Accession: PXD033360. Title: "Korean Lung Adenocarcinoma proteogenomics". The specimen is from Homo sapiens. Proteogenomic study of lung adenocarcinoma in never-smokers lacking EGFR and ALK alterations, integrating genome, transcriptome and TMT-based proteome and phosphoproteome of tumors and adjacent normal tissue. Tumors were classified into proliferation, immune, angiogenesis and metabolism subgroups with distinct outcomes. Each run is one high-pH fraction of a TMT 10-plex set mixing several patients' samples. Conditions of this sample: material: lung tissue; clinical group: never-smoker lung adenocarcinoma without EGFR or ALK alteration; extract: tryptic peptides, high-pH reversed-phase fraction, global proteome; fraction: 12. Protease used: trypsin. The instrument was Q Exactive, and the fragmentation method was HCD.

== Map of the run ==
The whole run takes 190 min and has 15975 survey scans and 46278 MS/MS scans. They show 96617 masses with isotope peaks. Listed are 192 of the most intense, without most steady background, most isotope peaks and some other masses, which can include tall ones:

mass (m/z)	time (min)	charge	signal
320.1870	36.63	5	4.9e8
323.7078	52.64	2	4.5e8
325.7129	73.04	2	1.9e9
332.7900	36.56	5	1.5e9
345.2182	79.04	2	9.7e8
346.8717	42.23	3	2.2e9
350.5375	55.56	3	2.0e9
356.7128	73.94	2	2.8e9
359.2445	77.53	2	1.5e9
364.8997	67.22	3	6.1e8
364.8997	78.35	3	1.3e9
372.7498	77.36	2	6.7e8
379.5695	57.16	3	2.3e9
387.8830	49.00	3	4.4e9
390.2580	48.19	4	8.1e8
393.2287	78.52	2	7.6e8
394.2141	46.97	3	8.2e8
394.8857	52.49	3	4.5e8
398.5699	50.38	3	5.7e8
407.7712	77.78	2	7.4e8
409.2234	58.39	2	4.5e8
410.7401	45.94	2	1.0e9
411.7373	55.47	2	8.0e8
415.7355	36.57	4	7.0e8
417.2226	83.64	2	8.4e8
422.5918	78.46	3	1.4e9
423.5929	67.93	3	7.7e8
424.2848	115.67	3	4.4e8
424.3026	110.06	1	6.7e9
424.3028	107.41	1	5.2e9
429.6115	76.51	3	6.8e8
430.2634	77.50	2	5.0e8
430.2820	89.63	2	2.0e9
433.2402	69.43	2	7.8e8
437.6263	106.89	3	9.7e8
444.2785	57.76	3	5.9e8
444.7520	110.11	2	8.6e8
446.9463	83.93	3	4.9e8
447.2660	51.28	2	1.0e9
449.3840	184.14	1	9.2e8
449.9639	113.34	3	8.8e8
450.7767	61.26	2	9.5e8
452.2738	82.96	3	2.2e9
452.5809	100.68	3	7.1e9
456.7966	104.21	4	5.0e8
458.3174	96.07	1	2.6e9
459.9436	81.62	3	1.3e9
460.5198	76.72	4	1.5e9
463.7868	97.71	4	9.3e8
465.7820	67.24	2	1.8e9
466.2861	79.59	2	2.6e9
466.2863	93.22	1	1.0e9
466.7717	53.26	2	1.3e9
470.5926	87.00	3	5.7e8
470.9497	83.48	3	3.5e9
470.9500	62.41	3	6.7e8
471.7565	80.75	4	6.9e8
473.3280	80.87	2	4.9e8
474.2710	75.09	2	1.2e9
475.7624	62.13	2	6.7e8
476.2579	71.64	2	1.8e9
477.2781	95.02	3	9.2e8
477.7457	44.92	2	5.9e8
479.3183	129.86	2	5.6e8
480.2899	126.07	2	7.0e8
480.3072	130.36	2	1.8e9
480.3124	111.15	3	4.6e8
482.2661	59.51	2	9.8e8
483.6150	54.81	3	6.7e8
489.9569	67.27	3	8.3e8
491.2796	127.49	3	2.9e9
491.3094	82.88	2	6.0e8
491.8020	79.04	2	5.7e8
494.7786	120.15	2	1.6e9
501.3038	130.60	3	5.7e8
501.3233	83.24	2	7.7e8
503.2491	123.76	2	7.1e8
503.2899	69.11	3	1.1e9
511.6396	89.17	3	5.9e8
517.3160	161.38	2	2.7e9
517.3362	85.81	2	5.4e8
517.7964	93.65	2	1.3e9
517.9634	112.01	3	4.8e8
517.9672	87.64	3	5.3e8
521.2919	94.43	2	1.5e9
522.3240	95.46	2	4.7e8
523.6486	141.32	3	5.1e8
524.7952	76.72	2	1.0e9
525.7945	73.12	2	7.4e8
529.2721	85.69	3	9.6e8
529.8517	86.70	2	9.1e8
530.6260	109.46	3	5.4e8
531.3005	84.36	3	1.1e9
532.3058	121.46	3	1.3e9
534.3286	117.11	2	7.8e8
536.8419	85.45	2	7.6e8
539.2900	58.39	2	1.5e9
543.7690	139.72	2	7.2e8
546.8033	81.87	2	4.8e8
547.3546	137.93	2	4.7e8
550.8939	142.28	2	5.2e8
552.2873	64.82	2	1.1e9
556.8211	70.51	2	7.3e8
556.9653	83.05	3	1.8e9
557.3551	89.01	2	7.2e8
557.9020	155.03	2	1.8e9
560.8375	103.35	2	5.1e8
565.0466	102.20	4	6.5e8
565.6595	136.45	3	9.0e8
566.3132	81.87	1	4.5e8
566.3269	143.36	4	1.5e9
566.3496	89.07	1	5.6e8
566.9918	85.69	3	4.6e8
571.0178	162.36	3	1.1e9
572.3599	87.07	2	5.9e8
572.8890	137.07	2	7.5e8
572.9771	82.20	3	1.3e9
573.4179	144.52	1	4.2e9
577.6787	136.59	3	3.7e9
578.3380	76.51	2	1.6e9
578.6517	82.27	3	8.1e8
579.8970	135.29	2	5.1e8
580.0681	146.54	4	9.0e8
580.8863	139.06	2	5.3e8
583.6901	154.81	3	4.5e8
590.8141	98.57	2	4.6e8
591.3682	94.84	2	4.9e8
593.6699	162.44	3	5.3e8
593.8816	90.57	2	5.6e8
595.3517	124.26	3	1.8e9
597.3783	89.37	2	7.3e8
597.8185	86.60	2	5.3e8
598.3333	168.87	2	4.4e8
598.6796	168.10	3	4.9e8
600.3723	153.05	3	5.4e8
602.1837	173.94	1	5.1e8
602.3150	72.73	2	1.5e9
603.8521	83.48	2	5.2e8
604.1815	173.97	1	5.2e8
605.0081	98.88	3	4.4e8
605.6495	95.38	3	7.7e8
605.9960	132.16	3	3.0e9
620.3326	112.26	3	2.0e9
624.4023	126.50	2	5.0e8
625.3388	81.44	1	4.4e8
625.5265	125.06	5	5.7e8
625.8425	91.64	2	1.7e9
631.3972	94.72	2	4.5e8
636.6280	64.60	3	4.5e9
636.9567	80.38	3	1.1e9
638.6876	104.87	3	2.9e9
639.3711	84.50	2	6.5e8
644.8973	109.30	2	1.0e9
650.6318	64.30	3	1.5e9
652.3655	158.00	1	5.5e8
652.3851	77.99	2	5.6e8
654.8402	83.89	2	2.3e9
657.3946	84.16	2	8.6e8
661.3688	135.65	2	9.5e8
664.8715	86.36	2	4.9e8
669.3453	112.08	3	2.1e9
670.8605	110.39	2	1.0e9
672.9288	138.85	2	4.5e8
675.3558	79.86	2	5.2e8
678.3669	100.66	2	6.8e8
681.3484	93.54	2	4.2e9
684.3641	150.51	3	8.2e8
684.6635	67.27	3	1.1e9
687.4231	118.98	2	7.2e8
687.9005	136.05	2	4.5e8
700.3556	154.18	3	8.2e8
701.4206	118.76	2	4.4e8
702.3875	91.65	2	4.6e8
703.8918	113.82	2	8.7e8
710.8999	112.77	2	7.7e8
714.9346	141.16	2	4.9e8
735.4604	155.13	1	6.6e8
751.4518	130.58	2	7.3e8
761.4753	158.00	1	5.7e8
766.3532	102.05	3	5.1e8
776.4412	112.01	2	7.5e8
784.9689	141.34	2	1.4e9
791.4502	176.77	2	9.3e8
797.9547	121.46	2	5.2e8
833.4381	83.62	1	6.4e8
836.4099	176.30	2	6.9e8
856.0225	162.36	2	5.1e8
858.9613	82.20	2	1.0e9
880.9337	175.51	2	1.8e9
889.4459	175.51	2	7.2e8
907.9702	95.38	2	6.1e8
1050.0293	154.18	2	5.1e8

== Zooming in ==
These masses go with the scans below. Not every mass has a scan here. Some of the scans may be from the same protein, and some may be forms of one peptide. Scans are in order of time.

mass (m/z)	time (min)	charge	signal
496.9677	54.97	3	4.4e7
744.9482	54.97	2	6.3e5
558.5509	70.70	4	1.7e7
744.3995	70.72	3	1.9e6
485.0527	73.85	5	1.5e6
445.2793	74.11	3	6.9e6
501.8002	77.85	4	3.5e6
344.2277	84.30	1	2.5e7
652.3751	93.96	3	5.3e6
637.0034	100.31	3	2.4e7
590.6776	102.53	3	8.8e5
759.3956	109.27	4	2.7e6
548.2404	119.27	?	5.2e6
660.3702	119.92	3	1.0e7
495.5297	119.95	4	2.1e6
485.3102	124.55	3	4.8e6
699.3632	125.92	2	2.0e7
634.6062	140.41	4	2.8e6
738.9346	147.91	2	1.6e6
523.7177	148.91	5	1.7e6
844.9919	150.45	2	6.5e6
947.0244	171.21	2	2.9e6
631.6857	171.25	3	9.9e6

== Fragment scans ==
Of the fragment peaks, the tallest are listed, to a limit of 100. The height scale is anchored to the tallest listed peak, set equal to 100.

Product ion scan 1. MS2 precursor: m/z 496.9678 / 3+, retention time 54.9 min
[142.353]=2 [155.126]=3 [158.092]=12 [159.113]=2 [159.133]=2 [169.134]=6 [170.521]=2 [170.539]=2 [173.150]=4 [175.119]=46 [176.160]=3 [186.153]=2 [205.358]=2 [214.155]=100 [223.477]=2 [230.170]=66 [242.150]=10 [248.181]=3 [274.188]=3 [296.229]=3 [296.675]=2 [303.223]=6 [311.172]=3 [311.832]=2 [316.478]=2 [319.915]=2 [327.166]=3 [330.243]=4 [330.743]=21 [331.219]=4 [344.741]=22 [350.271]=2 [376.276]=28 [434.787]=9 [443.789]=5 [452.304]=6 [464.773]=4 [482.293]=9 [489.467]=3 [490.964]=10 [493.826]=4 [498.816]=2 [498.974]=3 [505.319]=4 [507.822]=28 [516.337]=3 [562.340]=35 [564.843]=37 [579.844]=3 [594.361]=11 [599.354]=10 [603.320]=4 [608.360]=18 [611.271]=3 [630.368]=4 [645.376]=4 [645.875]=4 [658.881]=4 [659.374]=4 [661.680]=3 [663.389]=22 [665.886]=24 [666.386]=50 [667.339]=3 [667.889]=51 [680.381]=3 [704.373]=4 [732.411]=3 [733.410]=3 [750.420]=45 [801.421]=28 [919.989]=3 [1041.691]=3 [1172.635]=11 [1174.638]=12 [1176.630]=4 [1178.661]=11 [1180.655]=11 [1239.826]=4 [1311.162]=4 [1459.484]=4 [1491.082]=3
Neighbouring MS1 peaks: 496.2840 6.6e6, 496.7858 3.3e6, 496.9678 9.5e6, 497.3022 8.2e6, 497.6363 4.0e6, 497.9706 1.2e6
Ranked matches:
#1 [TMT6plex]-TK[TMT6plex]PTQNSVR (99%)
Source protein: CTP synthase 1 (CTPS1, P17812) (or a close relative)
Matched peaks:
175.12  y1 +R
274.19  y2 +V
603.32  y5 +QNS
704.37  y6 +T
801.42  y7 +P
579.84  y8^2 +K[TMT6plex]
331.22  b1 +[TMT6plex]-T
344.74  b2^2 +K[TMT6plex]
443.79  b4^2 +PT
507.82  b5^2 +Q
564.84  b6^2 +N
608.36  b7^2 +S
158.09  y1-NH3
434.79  b4-H2O^2
498.82  b5-H2O^2
599.35  b7-H2O^2
303.22  a1
490.96  precursor-H2O^3
327.17  PTQ internal
230.17  intact tag

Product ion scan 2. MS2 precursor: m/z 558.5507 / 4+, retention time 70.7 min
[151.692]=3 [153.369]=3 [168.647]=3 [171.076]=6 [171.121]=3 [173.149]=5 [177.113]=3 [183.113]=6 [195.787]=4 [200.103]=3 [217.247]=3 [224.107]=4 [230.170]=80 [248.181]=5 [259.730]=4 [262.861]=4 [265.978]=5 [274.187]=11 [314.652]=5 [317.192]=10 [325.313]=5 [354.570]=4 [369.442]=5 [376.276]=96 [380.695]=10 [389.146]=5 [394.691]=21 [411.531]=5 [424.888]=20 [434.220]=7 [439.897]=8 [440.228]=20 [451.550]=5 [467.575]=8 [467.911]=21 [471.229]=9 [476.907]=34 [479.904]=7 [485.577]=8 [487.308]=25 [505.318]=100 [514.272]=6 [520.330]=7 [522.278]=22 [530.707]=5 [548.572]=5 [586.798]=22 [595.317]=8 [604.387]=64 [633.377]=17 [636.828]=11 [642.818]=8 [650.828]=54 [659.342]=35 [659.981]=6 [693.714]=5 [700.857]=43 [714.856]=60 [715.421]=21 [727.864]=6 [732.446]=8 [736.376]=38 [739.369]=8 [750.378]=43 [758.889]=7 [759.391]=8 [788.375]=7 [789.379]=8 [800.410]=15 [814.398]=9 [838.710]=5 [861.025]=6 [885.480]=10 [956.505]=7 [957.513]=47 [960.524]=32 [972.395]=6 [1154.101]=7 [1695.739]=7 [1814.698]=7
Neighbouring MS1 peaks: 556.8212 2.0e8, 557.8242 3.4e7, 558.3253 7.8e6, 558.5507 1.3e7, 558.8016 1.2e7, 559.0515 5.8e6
Ranked matches:
#1 [TMT6plex]-YEEHVREQQAQVEK[TMT6plex] (99%)
Source protein: Splicing factor 3B subunit 2 (SF3B2, Q13435)
Matched peaks:
376.28  y1 +K[TMT6plex]
505.32  y2 +E
604.39  y3 +V
732.45  y4 +Q
522.28  b2 +[TMT6plex]-YE
788.38  b4 +EH
394.69  b4^2
586.80  b7^2 +VRE
650.83  b8^2 +Q
434.22  b8^3
714.86  b9^2 +Q
476.91  b9^3
750.38  b10^2 +A
814.40  b11^2 +Q
487.31  y2-H2O
715.42  y4-NH3
200.10  QA internal
230.17  intact tag

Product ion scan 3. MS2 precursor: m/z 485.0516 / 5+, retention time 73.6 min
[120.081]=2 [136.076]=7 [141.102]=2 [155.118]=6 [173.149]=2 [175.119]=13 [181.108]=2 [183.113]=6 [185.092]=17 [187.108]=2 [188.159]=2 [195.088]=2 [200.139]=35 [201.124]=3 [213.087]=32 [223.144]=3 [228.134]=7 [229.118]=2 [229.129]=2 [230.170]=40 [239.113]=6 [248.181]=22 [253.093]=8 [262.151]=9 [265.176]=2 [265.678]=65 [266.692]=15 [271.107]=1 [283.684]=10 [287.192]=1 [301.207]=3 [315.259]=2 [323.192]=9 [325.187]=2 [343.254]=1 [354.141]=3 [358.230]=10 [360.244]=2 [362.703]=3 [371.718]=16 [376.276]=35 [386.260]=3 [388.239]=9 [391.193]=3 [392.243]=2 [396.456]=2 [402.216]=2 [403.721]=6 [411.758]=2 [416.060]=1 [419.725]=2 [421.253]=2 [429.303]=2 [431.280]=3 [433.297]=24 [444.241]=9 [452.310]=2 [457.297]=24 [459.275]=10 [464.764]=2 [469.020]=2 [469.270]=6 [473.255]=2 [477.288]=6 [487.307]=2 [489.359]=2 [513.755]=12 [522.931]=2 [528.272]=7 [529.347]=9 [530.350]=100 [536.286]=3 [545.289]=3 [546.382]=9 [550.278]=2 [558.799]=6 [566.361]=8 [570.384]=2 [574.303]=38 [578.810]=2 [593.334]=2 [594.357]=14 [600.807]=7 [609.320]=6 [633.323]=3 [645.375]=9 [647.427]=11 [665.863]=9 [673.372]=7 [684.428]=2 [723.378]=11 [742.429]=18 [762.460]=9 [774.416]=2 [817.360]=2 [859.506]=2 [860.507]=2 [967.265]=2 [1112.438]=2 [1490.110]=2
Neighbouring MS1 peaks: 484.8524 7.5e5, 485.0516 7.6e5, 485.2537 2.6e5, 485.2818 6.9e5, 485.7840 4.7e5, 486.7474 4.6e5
Ranked matches:
#1 [TMT6plex]-GTADVTHDLQEM[Oxidation]K[TMT6plex]EESR isolated at M+1 (85%)
Source protein: Solute carrier family 2, facilitated glucose transporter member 1 (SLC2A1, P11166)
Matched peaks:
175.12  y1 +R
262.15  y2 +S
391.19  y3 +E
287.19  b1 +[TMT6plex]-G
388.24  b2 +T
459.28  b3 +A
574.30  b4 +D
673.37  b5 +V
774.42  b6 +T
513.76  b8^2 +HD
360.24  a2
431.28  a3
645.38  a5
230.17  intact tag

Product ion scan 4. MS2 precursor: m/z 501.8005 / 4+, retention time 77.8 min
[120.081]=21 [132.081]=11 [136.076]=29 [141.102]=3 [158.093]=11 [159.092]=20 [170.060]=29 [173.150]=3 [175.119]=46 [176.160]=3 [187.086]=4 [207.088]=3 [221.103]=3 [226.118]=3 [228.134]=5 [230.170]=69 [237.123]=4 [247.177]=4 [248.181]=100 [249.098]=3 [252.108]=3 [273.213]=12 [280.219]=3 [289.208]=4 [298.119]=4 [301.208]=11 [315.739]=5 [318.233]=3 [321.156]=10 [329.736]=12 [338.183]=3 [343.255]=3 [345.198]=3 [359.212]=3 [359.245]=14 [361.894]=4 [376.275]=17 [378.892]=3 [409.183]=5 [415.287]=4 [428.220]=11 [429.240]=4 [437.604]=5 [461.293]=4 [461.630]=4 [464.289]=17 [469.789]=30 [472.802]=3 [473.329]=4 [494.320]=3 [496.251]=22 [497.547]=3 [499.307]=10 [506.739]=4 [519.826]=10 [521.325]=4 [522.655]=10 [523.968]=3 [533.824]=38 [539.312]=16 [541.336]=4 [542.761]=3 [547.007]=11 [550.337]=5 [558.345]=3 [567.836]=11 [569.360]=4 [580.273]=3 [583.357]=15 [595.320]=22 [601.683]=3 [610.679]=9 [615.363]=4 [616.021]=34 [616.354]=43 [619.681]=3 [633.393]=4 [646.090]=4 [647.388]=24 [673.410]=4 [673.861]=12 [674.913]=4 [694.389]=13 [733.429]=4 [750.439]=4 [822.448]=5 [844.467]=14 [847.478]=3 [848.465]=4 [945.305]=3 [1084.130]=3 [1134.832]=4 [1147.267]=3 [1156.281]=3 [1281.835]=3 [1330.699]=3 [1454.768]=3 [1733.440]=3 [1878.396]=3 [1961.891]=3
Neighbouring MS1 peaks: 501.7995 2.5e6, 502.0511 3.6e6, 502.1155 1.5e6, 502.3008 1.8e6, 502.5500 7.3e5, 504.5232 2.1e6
Ranked matches:
#1 [TMT6plex]-AK[TMT6plex]PGDRVQVVGTYR (99%)
Source protein: DNA replication licensing factor MCM3 (MCM3, P25205)
Matched peaks:
175.12  y1 +R
338.18  y2 +Y
496.25  y4 +GT
595.32  y5 +V
694.39  y6 +V
822.45  y7 +Q
539.31  y9^2 +RV
673.86  y12^2 +PGD
301.21  b1 +[TMT6plex]-A
329.74  b2^2 +K[TMT6plex]
464.29  b5^2 +PGD
361.89  b6^3 +R
437.60  b8^3 +VQ
522.66  b11^3 +VVG
158.09  y1-NH3
321.16  y2-NH3
533.82  b6-NH3^2
583.36  b7-NH3^2
647.39  b8-NH3^2
273.21  a1
497.55  precursor-NH3^4
136.08  immonium Y
230.17  intact tag

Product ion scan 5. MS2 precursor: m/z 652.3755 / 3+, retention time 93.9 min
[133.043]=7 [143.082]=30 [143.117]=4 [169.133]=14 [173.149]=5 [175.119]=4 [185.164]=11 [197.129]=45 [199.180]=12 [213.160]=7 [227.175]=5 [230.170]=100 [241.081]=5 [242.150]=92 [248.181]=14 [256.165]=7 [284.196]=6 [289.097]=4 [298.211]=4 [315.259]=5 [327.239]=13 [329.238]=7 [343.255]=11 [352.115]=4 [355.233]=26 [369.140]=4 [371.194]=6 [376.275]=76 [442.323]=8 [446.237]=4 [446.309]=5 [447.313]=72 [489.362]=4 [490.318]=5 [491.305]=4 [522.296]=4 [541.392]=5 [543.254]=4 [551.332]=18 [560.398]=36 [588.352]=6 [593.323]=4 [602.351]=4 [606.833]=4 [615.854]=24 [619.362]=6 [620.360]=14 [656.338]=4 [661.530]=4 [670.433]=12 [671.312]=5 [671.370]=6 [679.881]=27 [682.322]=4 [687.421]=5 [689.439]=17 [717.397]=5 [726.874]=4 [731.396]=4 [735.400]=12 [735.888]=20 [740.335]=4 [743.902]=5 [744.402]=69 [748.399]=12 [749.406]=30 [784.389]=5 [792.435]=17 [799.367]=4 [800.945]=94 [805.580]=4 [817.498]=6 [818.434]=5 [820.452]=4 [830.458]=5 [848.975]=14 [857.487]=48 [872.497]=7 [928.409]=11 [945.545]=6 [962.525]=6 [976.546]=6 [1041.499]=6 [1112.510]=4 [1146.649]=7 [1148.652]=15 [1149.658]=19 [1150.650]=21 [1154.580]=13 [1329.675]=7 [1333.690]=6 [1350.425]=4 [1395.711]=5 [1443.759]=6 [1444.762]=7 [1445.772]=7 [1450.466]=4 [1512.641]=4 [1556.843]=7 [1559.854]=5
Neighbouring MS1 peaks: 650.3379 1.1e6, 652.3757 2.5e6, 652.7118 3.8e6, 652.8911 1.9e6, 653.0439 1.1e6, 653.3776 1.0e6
Ranked matches:
#1 AAVLLEQERQQEIAK[TMT6plex] (99%)
Source protein: Splicing factor 3B subunit 2 (SF3B2, Q13435)
Matched peaks:
376.28  y1 +K[TMT6plex]
447.31  y2 +A
560.40  y3 +I
689.44  y4 +E
817.50  y5 +Q
551.33  y7^2 +RQ
615.85  y8^2 +E
679.88  y9^2 +Q
744.40  y10^2 +E
800.95  y11^2 +L
857.49  y12^2 +L
143.08  b2 +AA
242.15  b3 +V
355.23  b4 +L
1395.71  b12
671.37  y9-NH3^2
735.40  y10-H2O^2
735.89  y10-NH3^2
792.44  y11-NH3^2
848.98  y12-NH3^2
327.24  a4
185.16  VL-CO internal
199.18  LL-CO internal
213.16  VL internal
227.18  LL internal
284.20  AVL internal
371.19  LEQ internal
543.25  EQER internal
230.17  intact tag

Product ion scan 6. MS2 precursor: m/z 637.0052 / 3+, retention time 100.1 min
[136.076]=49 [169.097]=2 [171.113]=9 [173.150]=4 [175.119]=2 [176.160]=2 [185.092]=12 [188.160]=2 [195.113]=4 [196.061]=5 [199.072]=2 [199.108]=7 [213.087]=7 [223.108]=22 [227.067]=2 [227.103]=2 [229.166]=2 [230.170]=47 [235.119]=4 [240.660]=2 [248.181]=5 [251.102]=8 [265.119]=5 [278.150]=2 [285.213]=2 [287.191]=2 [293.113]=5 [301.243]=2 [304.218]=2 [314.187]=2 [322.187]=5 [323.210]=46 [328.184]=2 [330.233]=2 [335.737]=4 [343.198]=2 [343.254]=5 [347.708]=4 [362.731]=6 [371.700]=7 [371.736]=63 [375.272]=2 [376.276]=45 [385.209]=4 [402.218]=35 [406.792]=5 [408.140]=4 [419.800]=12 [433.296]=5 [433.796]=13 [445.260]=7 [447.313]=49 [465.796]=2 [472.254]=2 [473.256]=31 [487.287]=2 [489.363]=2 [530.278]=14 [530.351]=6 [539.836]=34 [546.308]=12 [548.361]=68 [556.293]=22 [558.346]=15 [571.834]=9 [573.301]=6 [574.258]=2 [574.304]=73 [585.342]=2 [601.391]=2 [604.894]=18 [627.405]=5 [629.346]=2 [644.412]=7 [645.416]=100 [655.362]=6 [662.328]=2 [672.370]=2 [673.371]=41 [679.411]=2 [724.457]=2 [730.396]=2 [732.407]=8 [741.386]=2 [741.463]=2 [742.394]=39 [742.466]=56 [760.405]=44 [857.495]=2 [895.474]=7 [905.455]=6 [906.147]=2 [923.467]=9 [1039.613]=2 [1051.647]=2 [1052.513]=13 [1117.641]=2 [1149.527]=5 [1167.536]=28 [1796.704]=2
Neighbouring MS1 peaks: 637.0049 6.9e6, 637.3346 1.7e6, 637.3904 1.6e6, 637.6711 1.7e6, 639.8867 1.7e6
Ranked matches:
#1 [TMT6plex]-GDATVSYEDPPTAK[TMT6plex] (99%)
Source protein: RNA-binding protein EWS (EWSR1, Q01844)
Matched peaks:
376.28  y1 +K[TMT6plex]
447.31  y2 +A
548.36  y3 +T
645.42  y4 +P
323.21  y4^2
742.47  y5 +P
371.74  y5^2
857.50  y6 +D
287.19  b1 +[TMT6plex]-G
402.22  b2 +D
473.26  b3 +A
574.30  b4 +T
673.37  b5 +V
760.41  b6 +S
923.47  b7 +Y
1052.51  b8 +E
1167.54  b9 +D
530.35  y3-H2O
627.41  y4-H2O
724.46  y5-H2O
362.73  y5-H2O^2
556.29  b4-H2O
655.36  b5-H2O
742.39  b6-H2O
905.46  b7-H2O
1149.53  b9-H2O
445.26  a3
546.31  a4
732.41  a6
895.47  a7
171.11  PT-CO internal
185.09  DP-CO internal
195.11  PP internal
199.11  PT internal
213.09  DP internal
223.11  SY-CO internal
251.10  SY internal
265.12  YE-CO internal
293.11  YE internal
408.14  YED internal
136.08  immonium Y
230.17  intact tag

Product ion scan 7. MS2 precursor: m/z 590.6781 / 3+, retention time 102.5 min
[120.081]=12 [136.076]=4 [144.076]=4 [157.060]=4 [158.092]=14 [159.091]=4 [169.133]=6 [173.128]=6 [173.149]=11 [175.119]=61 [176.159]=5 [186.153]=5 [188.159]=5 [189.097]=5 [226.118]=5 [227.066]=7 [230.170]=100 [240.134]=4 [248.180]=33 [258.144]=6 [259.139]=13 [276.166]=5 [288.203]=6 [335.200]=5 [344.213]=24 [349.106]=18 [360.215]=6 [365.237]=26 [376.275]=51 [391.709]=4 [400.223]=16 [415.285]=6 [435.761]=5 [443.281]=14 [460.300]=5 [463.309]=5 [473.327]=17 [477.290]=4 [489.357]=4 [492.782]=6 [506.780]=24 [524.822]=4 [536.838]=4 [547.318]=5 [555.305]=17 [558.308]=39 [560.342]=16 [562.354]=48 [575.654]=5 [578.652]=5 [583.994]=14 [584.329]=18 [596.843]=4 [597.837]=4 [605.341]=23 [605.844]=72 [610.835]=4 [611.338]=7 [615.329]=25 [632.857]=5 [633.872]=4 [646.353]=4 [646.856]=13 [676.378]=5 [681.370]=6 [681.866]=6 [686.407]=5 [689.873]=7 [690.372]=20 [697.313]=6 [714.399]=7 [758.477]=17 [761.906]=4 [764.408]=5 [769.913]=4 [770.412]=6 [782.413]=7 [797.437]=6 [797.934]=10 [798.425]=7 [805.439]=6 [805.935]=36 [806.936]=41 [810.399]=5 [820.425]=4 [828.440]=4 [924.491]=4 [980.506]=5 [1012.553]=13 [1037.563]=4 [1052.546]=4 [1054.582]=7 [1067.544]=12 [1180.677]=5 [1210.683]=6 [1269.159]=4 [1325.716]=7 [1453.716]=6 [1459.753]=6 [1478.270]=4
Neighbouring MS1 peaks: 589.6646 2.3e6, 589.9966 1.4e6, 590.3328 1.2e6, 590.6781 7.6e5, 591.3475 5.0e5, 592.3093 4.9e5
Ranked matches:
#1 [TMT6plex]-HRFEVNPVWK[TMT6plex] (95%)
Source protein: CTP synthase 1 (CTPS1, P17812)
Matched peaks:
376.28  y1 +K[TMT6plex]
562.35  y2 +W
758.48  y4 +PV
400.22  b4^2
1012.55  b6 +VN
506.78  b6^2
555.31  b7^2 +P
782.41  b4-NH3
391.71  b4-NH3^2
120.08  immonium F
159.09  immonium W
230.17  intact tag

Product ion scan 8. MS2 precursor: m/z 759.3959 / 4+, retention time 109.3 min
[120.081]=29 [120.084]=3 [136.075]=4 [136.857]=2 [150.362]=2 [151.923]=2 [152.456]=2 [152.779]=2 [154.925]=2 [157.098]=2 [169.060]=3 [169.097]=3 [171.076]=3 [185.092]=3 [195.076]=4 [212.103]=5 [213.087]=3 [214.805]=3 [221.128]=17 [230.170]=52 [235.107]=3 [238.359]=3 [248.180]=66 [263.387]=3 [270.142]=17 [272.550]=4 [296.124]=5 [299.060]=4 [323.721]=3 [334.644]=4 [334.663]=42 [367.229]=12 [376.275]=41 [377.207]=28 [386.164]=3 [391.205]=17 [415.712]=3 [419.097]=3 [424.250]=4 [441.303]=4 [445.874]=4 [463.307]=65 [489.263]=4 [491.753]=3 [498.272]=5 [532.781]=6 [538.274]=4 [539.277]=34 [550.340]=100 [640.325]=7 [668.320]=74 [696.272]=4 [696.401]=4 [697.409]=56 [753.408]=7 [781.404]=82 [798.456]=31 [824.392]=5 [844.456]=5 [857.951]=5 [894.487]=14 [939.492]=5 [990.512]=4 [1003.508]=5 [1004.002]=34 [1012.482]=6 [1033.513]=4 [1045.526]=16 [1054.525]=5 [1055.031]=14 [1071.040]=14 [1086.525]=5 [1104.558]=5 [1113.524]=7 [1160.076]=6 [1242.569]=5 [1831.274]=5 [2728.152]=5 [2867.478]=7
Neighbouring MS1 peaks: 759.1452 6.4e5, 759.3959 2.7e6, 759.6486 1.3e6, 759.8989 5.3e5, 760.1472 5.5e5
Ranked matches: unidentified

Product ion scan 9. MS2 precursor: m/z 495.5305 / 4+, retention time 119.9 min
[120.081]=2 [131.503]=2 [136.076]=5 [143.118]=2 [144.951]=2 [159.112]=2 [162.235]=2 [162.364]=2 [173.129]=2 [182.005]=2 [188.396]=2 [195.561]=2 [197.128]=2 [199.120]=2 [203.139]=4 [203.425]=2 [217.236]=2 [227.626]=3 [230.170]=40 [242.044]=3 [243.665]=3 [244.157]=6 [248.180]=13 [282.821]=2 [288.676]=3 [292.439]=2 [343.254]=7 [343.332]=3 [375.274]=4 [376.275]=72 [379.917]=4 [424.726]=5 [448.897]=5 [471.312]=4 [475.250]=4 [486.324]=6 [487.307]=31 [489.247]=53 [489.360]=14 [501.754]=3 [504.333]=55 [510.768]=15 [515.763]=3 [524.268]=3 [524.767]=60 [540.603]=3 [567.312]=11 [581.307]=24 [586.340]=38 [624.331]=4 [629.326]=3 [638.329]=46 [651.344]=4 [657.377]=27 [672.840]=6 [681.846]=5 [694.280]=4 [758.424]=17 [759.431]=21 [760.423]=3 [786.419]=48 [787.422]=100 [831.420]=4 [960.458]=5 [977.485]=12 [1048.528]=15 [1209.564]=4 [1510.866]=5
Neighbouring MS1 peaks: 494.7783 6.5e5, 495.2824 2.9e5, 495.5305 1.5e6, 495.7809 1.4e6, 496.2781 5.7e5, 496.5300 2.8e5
Ranked matches:
#1 [TMT6plex]-REFGEEALNSLQK[TMT6plex] (99%)
Source protein: ADP-ribose pyrophosphatase, mitochondrial (NUDT9, Q9BW91)
Matched peaks:
376.28  y1 +K[TMT6plex]
504.33  y2 +Q
424.73  b5^2
977.49  b6 +E
489.25  b6^2
1048.53  b7 +A
524.77  b7^2
581.31  b8^2 +L
638.33  b9^2 +N
681.85  b10^2 +S
486.32  y2-H2O
487.31  y2-NH3
244.16  y2-NH3^2
831.42  b5-NH3
960.46  b6-NH3
515.76  b7-H2O^2
629.33  b9-H2O^2
672.84  b10-H2O^2
120.08  immonium F
230.17  intact tag

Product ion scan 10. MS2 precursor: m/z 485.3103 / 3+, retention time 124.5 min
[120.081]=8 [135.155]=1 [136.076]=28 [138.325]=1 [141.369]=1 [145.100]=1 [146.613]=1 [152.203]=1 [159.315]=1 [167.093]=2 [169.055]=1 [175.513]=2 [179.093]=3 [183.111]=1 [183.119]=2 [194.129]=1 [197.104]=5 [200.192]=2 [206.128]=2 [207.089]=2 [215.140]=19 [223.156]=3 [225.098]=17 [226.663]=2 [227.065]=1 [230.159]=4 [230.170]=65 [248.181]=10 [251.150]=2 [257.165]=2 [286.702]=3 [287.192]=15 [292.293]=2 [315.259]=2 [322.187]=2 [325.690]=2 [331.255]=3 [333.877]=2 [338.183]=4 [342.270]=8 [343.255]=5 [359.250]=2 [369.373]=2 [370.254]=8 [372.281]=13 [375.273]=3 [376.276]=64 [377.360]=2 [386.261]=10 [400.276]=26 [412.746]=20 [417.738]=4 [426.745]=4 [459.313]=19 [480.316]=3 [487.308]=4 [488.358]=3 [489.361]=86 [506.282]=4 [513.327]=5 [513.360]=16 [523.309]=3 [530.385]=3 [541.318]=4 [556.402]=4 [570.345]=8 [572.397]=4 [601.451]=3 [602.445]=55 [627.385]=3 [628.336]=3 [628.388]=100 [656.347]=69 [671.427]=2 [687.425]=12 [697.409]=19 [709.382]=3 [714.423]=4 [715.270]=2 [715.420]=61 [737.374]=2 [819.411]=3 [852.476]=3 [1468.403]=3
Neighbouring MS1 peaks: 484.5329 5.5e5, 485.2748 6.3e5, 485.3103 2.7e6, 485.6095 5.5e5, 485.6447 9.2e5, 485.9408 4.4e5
Ranked matches:
#1 [TMT6plex]-GLLDSHLIK[TMT6plex] (99%)
Source protein: 14-3-3 protein sigma (SFN, P31947)
Matched peaks:
376.28  y1 +K[TMT6plex]
489.36  y2 +I
602.45  y3 +L
370.25  y4^2 +H
287.19  b1 +[TMT6plex]-G
400.28  b2 +L
513.36  b3 +L
628.39  b4 +D
715.42  b5 +S
852.48  b6 +H
426.75  b6^2
359.25  y1-NH3
697.41  b5-H2O
417.74  b6-H2O^2
372.28  a2
687.43  a5
197.10  SH-CO internal
207.09  SH-H2O internal
223.16  HL-CO internal
225.10  SH internal
251.15  HL internal
338.18  SHL internal
230.17  intact tag

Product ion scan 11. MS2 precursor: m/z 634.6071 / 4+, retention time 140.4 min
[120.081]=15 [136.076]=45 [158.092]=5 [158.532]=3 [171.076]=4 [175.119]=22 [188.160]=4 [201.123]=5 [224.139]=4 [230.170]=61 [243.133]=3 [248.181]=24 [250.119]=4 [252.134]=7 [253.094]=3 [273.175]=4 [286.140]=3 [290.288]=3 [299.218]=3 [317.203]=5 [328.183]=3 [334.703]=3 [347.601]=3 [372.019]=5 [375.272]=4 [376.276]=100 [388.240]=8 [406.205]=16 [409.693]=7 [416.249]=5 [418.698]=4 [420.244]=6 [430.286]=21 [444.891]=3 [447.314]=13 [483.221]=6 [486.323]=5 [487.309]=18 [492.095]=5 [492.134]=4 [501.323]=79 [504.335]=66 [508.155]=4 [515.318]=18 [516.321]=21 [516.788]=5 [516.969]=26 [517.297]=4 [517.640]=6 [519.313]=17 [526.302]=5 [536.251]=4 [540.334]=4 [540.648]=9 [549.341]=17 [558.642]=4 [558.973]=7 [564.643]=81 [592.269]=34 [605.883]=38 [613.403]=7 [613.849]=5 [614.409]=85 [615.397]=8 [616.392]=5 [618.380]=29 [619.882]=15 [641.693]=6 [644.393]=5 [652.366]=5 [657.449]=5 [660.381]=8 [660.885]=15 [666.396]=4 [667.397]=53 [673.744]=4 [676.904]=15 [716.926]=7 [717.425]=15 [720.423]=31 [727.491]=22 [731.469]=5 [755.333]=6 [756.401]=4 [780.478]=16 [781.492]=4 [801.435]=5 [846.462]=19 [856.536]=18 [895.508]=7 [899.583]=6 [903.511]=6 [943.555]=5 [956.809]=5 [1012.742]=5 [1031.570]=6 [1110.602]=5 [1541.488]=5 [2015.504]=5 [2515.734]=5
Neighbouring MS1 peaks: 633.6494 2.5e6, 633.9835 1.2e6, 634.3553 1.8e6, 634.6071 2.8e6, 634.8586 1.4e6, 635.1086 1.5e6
Ranked matches:
#1 [TMT6plex]-SLAILESM[Oxidation]VLNSHDLYQK[TMT6plex] (90%)
Source protein: Engulfment and cell motility protein 1 (ELMO1, Q92556)
Matched peaks:
376.28  y1 +K[TMT6plex]
504.34  y2 +Q
667.40  y3 +Y
780.48  y4 +L
895.51  y5 +D
516.79  y6^2 +H
317.20  b1 +[TMT6plex]-S
430.29  b2 +L
501.32  b3 +A
614.41  b4 +I
727.49  b5 +L
856.54  b6 +E
486.32  y2-H2O
487.31  y2-NH3
136.08  immonium Y
230.17  intact tag

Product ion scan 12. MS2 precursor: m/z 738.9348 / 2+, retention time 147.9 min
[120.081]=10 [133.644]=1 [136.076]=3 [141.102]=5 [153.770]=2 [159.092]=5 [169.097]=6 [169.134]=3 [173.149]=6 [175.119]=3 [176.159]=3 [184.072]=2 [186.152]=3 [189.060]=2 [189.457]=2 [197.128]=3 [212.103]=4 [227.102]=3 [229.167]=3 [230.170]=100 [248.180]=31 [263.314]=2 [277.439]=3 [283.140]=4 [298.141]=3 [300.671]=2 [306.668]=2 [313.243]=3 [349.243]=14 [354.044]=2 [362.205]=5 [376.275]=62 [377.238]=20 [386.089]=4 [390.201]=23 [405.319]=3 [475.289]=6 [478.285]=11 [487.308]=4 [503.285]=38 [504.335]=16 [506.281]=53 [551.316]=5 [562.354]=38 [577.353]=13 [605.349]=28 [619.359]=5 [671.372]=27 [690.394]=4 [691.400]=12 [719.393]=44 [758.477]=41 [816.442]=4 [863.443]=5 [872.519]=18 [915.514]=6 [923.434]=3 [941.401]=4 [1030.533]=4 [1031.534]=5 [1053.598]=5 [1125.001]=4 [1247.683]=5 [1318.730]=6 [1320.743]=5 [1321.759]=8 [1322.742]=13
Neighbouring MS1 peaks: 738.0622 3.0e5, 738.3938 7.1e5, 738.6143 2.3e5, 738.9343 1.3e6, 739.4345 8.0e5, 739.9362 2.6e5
Relative to scan 7, the neutral mass is about 293.16 Da lighter. Shared peaks include scan 7's y1, y2 and y4. Shifted by that mass: that scan's b6 to 719.39 (b4 here).
Ranked matches:
#1 [TMT6plex]-FEVNPVWK[TMT6plex] (99%)
Source protein: CTP synthase 1 (CTPS1, P17812)
Matched peaks:
376.28  y1 +K[TMT6plex]
562.35  y2 +W
758.48  y4 +PV
872.52  y5 +N
377.24  b1 +[TMT6plex]-F
506.28  b2 +E
605.35  b3 +V
719.39  b4 +N
816.44  b5 +P
915.51  b6 +V
349.24  a1
478.29  a2
577.35  a3
691.40  a4
169.13  PV-CO internal
197.13  PV internal
212.10  NP internal
120.08  immonium F
159.09  immonium W
230.17  intact tag

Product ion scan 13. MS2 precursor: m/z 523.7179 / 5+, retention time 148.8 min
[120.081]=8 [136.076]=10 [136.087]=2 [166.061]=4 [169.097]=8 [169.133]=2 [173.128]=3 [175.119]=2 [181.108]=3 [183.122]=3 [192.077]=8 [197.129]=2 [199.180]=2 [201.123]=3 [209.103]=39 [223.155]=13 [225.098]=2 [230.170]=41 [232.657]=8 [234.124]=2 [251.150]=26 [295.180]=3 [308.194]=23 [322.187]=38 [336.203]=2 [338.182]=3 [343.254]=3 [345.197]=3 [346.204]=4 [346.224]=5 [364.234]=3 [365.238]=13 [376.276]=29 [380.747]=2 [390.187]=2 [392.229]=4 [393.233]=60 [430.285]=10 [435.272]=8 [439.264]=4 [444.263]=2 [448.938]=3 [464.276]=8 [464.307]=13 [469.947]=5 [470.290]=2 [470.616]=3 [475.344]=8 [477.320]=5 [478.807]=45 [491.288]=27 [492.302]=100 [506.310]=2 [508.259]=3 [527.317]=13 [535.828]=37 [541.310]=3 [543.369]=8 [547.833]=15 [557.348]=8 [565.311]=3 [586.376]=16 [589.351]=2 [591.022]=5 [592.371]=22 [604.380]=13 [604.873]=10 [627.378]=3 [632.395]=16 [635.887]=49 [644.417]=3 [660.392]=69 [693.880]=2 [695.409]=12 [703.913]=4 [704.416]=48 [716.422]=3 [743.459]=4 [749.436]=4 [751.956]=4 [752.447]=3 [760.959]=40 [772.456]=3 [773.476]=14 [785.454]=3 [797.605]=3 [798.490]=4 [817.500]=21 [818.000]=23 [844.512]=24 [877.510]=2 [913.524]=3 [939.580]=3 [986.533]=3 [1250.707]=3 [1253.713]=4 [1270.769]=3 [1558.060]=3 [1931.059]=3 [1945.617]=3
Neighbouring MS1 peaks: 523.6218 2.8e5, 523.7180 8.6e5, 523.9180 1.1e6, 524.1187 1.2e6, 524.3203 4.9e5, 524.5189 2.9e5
Ranked matches:
#1 [TMT6plex]-YVPAIAHLIHSLNPVREVK[TMT6plex] (99%)
Source protein: Probable serine carboxypeptidase CPVL (CPVL, Q9H3G5)
Matched peaks:
376.28  y1 +K[TMT6plex]
475.34  y2 +V
604.38  y3 +E
380.75  y4^2 +R
430.29  y5^2 +V
478.81  y6^2 +P
535.83  y7^2 +N
592.37  y8^2 +L
1270.77  y9 +S
635.89  y9^2
704.42  y10^2 +H
469.95  y10^3
760.96  y11^2 +I
817.50  y12^2 +L
591.02  y13^3 +H
393.23  b1 +[TMT6plex]-Y
492.30  b2 +V
589.35  b3 +P
660.39  b4 +A
773.48  b5 +I
844.51  b6 +A
491.29  b7^2 +H
547.83  b8^2 +L
448.94  b10^3 +IH
716.42  b11^2 +S
586.38  y3-H2O
743.46  y4-NH3
939.58  y6-NH3
470.29  y6-NH3^2
527.32  y7-NH3^2
627.38  y9-NH3^2
695.41  y10-H2O^2
751.96  y11-H2O^2
752.45  y11-NH3^2
877.51  y13-NH3^2
365.24  a1
464.31  a2
632.40  a4
169.10  PA internal
169.13  VP-CO internal
173.13  SL-CO internal
181.11  AH-CO internal
197.13  VP internal
201.12  SL internal
209.10  AH internal
223.16  HL-CO internal
225.10  HS internal
251.15  HL internal
322.19  IAH internal
338.18  IHS internal
364.23  HLI internal
435.27  IAHL internal
136.08  immonium Y
230.17  intact tag
818.00  y12^2 iso1

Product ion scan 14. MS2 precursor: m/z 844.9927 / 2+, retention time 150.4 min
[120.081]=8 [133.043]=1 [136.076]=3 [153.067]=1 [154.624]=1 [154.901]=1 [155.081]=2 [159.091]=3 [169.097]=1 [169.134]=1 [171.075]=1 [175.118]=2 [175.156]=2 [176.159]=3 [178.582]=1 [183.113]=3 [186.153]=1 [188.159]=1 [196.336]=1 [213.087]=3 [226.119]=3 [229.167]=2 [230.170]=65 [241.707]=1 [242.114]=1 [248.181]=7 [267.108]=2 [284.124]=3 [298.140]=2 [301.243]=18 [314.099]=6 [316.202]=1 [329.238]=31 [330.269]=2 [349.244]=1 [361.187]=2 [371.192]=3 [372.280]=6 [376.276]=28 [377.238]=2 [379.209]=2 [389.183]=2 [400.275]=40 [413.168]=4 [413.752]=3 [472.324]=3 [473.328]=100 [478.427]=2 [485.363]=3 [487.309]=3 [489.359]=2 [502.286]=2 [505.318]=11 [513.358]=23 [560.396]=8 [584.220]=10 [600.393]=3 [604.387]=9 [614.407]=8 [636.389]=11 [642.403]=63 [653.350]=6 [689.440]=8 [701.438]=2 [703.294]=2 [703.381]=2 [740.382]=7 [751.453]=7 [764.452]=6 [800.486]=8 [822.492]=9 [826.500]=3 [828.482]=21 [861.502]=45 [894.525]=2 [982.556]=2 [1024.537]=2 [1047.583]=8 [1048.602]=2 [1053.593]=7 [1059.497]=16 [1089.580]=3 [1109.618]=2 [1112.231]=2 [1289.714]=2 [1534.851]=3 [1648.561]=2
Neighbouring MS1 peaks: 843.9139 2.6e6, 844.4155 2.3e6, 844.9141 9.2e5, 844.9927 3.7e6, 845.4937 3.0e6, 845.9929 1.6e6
Ranked matches:
#1 [TMT6plex]-VAIEWPGAYPK[TMT6plex] (99%)
Source protein: Engulfment and cell motility protein 1 (ELMO1, Q92556)
Matched peaks:
376.28  y1 +K[TMT6plex]
473.33  y2 +P
636.39  y3 +Y
764.45  y5 +GA
861.50  y6 +P
1047.58  y7 +W
1289.71  y9 +IE
329.24  b1 +[TMT6plex]-V
400.28  b2 +A
513.36  b3 +I
642.40  b4 +E
828.48  b5 +W
982.56  b7 +PG
1053.59  b8 +A
301.24  a1
372.28  a2
485.36  a3
614.41  a4
800.49  a5
155.08  PG internal
226.12  PGA internal
389.18  PGAY internal
136.08  immonium Y
159.09  immonium W
230.17  intact tag

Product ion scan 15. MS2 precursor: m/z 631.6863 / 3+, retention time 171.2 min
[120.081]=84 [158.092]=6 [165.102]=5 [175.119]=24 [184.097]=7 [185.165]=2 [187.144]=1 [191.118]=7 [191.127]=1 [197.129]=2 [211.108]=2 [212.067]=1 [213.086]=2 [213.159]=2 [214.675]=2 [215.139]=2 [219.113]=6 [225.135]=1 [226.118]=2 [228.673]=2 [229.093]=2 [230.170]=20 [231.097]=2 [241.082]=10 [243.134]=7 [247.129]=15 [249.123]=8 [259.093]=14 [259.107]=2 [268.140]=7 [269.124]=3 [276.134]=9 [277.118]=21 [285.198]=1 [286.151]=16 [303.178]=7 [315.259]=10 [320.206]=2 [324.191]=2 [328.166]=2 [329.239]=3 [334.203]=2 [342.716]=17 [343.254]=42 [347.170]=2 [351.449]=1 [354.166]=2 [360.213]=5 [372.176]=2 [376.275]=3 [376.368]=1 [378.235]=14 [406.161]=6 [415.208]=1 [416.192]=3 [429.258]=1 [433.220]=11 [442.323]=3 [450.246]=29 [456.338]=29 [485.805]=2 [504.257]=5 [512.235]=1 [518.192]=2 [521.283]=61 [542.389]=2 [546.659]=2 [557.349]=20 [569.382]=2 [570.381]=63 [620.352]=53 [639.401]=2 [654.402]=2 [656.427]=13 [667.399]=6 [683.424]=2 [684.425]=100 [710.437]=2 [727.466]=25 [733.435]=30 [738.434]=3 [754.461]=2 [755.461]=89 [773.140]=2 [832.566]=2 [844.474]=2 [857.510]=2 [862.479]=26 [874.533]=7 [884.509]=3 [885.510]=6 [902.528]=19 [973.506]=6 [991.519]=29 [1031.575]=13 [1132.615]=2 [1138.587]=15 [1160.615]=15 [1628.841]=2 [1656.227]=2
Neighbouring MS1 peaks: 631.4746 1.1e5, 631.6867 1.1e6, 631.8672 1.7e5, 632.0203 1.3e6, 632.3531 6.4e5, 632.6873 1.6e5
Ranked matches:
#1 [TMT6plex]-LLNNAFEELVAFQR (99%)
Source protein: DNA replication licensing factor MCM3 (MCM3, P25205)
Matched peaks:
175.12  y1 +R
303.18  y2 +Q
450.25  y3 +F
521.28  y4 +A
620.35  y5 +V
733.44  y6 +L
862.48  y7 +E
991.52  y8 +E
1138.59  y9 +F
343.25  b1 +[TMT6plex]-L
456.34  b2 +L
570.38  b3 +N
684.43  b4 +N
755.46  b5 +A
902.53  b6 +F
1031.58  b7 +E
1160.62  b8 +E
158.09  y1-NH3
286.15  y2-NH3
433.22  y3-NH3
504.26  y4-NH3
844.47  y7-H2O
973.51  y8-H2O
667.40  b4-NH3
738.43  b5-NH3
885.51  b6-NH3
315.26  a1
542.39  a3
656.43  a4
727.47  a5
874.53  a6
1132.62  a8
185.17  LV-CO internal
191.12  AF-CO internal
213.16  LV internal
215.14  EL-CO internal
219.11  AF internal
229.09  NN internal
231.10  EE-CO internal
241.08  EE-H2O internal
243.13  EL internal
249.12  FE-CO internal
259.09  EE internal
259.11  FE-H2O internal
276.13  FQ internal
277.12  FE internal
347.17  AFQ internal
354.17  EEL-H2O internal
372.18  EEL internal
406.16  FEE internal
120.08  immonium F
230.17  intact tag

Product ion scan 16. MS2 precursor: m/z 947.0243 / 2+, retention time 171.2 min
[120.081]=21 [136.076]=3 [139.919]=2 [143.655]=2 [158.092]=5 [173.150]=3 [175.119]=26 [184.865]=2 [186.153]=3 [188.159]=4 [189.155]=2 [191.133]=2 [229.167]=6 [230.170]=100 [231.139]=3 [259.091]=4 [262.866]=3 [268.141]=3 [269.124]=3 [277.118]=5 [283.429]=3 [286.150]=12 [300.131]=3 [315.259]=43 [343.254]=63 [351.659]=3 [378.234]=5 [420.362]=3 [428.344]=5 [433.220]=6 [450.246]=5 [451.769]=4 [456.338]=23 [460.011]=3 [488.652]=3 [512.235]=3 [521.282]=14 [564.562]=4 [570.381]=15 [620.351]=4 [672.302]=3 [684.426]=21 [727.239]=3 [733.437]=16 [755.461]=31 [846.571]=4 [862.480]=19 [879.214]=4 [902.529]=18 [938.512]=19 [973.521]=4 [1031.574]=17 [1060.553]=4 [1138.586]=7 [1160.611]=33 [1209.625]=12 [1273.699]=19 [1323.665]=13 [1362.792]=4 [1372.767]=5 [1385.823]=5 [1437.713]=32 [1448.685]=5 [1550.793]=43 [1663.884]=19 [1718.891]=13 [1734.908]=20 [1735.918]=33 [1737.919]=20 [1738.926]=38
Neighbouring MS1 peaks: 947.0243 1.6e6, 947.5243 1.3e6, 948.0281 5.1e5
The same neutral mass as scan 15, in a different charge state and at about the same time. The peaks in common include that scan's b8, y1, y3, y4, y5, y6, y7 and y9.
Ranked matches:
#1 [TMT6plex]-LLNNAFEELVAFQR (99%)
Source protein: DNA replication licensing factor MCM3 (MCM3, P25205)
Matched peaks:
175.12  y1 +R
450.25  y3 +FQ
521.28  y4 +A
620.35  y5 +V
733.44  y6 +L
862.48  y7 +E
1138.59  y9 +FE
1209.63  y10 +A
1323.67  y11 +N
1437.71  y12 +N
1550.79  y13 +L
343.25  b1 +[TMT6plex]-L
456.34  b2 +L
570.38  b3 +N
684.43  b4 +N
755.46  b5 +A
902.53  b6 +F
1031.57  b7 +E
1160.61  b8 +E
1273.70  b9 +L
1372.77  b10 +V
158.09  y1-NH3
286.15  y2-NH3
433.22  y3-NH3
315.26  a1
428.34  a2
938.51  precursor-NH3^2
259.09  EE internal
277.12  FE internal
300.13  NNA internal
120.08  immonium F
230.17  intact tag

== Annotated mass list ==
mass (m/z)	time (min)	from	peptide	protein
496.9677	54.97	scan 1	[TMT6plex]-TK[TMT6plex]PTQNSVR	CTPS1 (or a close relative)
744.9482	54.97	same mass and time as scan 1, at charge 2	[TMT6plex]-TK[TMT6plex]PTQNSVR	CTPS1 (or a close relative)
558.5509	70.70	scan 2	[TMT6plex]-YEEHVREQQAQVEK[TMT6plex]	SF3B2
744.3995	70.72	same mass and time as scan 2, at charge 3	[TMT6plex]-YEEHVREQQAQVEK[TMT6plex]	SF3B2
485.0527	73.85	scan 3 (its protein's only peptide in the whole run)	[TMT6plex]-GTADVTHDLQEM[Oxidation]K[TMT6plex]EESR isolated at M+1	SLC2A1 (rests on one peptide)
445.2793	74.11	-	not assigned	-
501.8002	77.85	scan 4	[TMT6plex]-AK[TMT6plex]PGDRVQVVGTYR	MCM3
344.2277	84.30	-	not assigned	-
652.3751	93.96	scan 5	AAVLLEQERQQEIAK[TMT6plex]	SF3B2
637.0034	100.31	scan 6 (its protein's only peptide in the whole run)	[TMT6plex]-GDATVSYEDPPTAK[TMT6plex]	EWSR1 (rests on one peptide)
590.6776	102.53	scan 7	[TMT6plex]-HRFEVNPVWK[TMT6plex]	CTPS1
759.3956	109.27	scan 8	not assigned	-
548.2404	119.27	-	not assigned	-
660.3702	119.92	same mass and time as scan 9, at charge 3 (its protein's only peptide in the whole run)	[TMT6plex]-REFGEEALNSLQK[TMT6plex]	NUDT9 (rests on one peptide)
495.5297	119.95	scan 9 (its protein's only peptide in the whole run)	[TMT6plex]-REFGEEALNSLQK[TMT6plex]	NUDT9 (rests on one peptide)
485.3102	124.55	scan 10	[TMT6plex]-GLLDSHLIK[TMT6plex]	SFN
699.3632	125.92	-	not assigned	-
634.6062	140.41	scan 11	[TMT6plex]-SLAILESM[Oxidation]VLNSHDLYQK[TMT6plex]	ELMO1
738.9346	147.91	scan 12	[TMT6plex]-FEVNPVWK[TMT6plex]	CTPS1
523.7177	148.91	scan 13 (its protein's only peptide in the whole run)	[TMT6plex]-YVPAIAHLIHSLNPVREVK[TMT6plex]	CPVL (rests on one peptide)
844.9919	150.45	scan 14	[TMT6plex]-VAIEWPGAYPK[TMT6plex]	ELMO1
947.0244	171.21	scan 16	[TMT6plex]-LLNNAFEELVAFQR	MCM3
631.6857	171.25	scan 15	[TMT6plex]-LLNNAFEELVAFQR	MCM3

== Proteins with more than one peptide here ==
- Scans 1, 7 and 12: 3 peptides of CTP synthase 1 (CTPS1, P17812). These scans cover residues 194-202 and 480-489 of its 591 residues. 1 of the peptides could also come from a close relative.
- Scans 2 and 5: 2 peptides of Splicing factor 3B subunit 2 (SF3B2, Q13435). These scans cover residues 184-198 and 844-857 of its 895 residues.
- Scans 4, 15 and 16: 2 peptides of DNA replication licensing factor MCM3 (MCM3, P25205). These scans cover residues 65-78 and 229-242 of its 808 residues.
- Scans 11 and 14: 2 peptides of Engulfment and cell motility protein 1 (ELMO1, Q92556). These scans cover residues 10-20 and 201-218 of its 727 residues.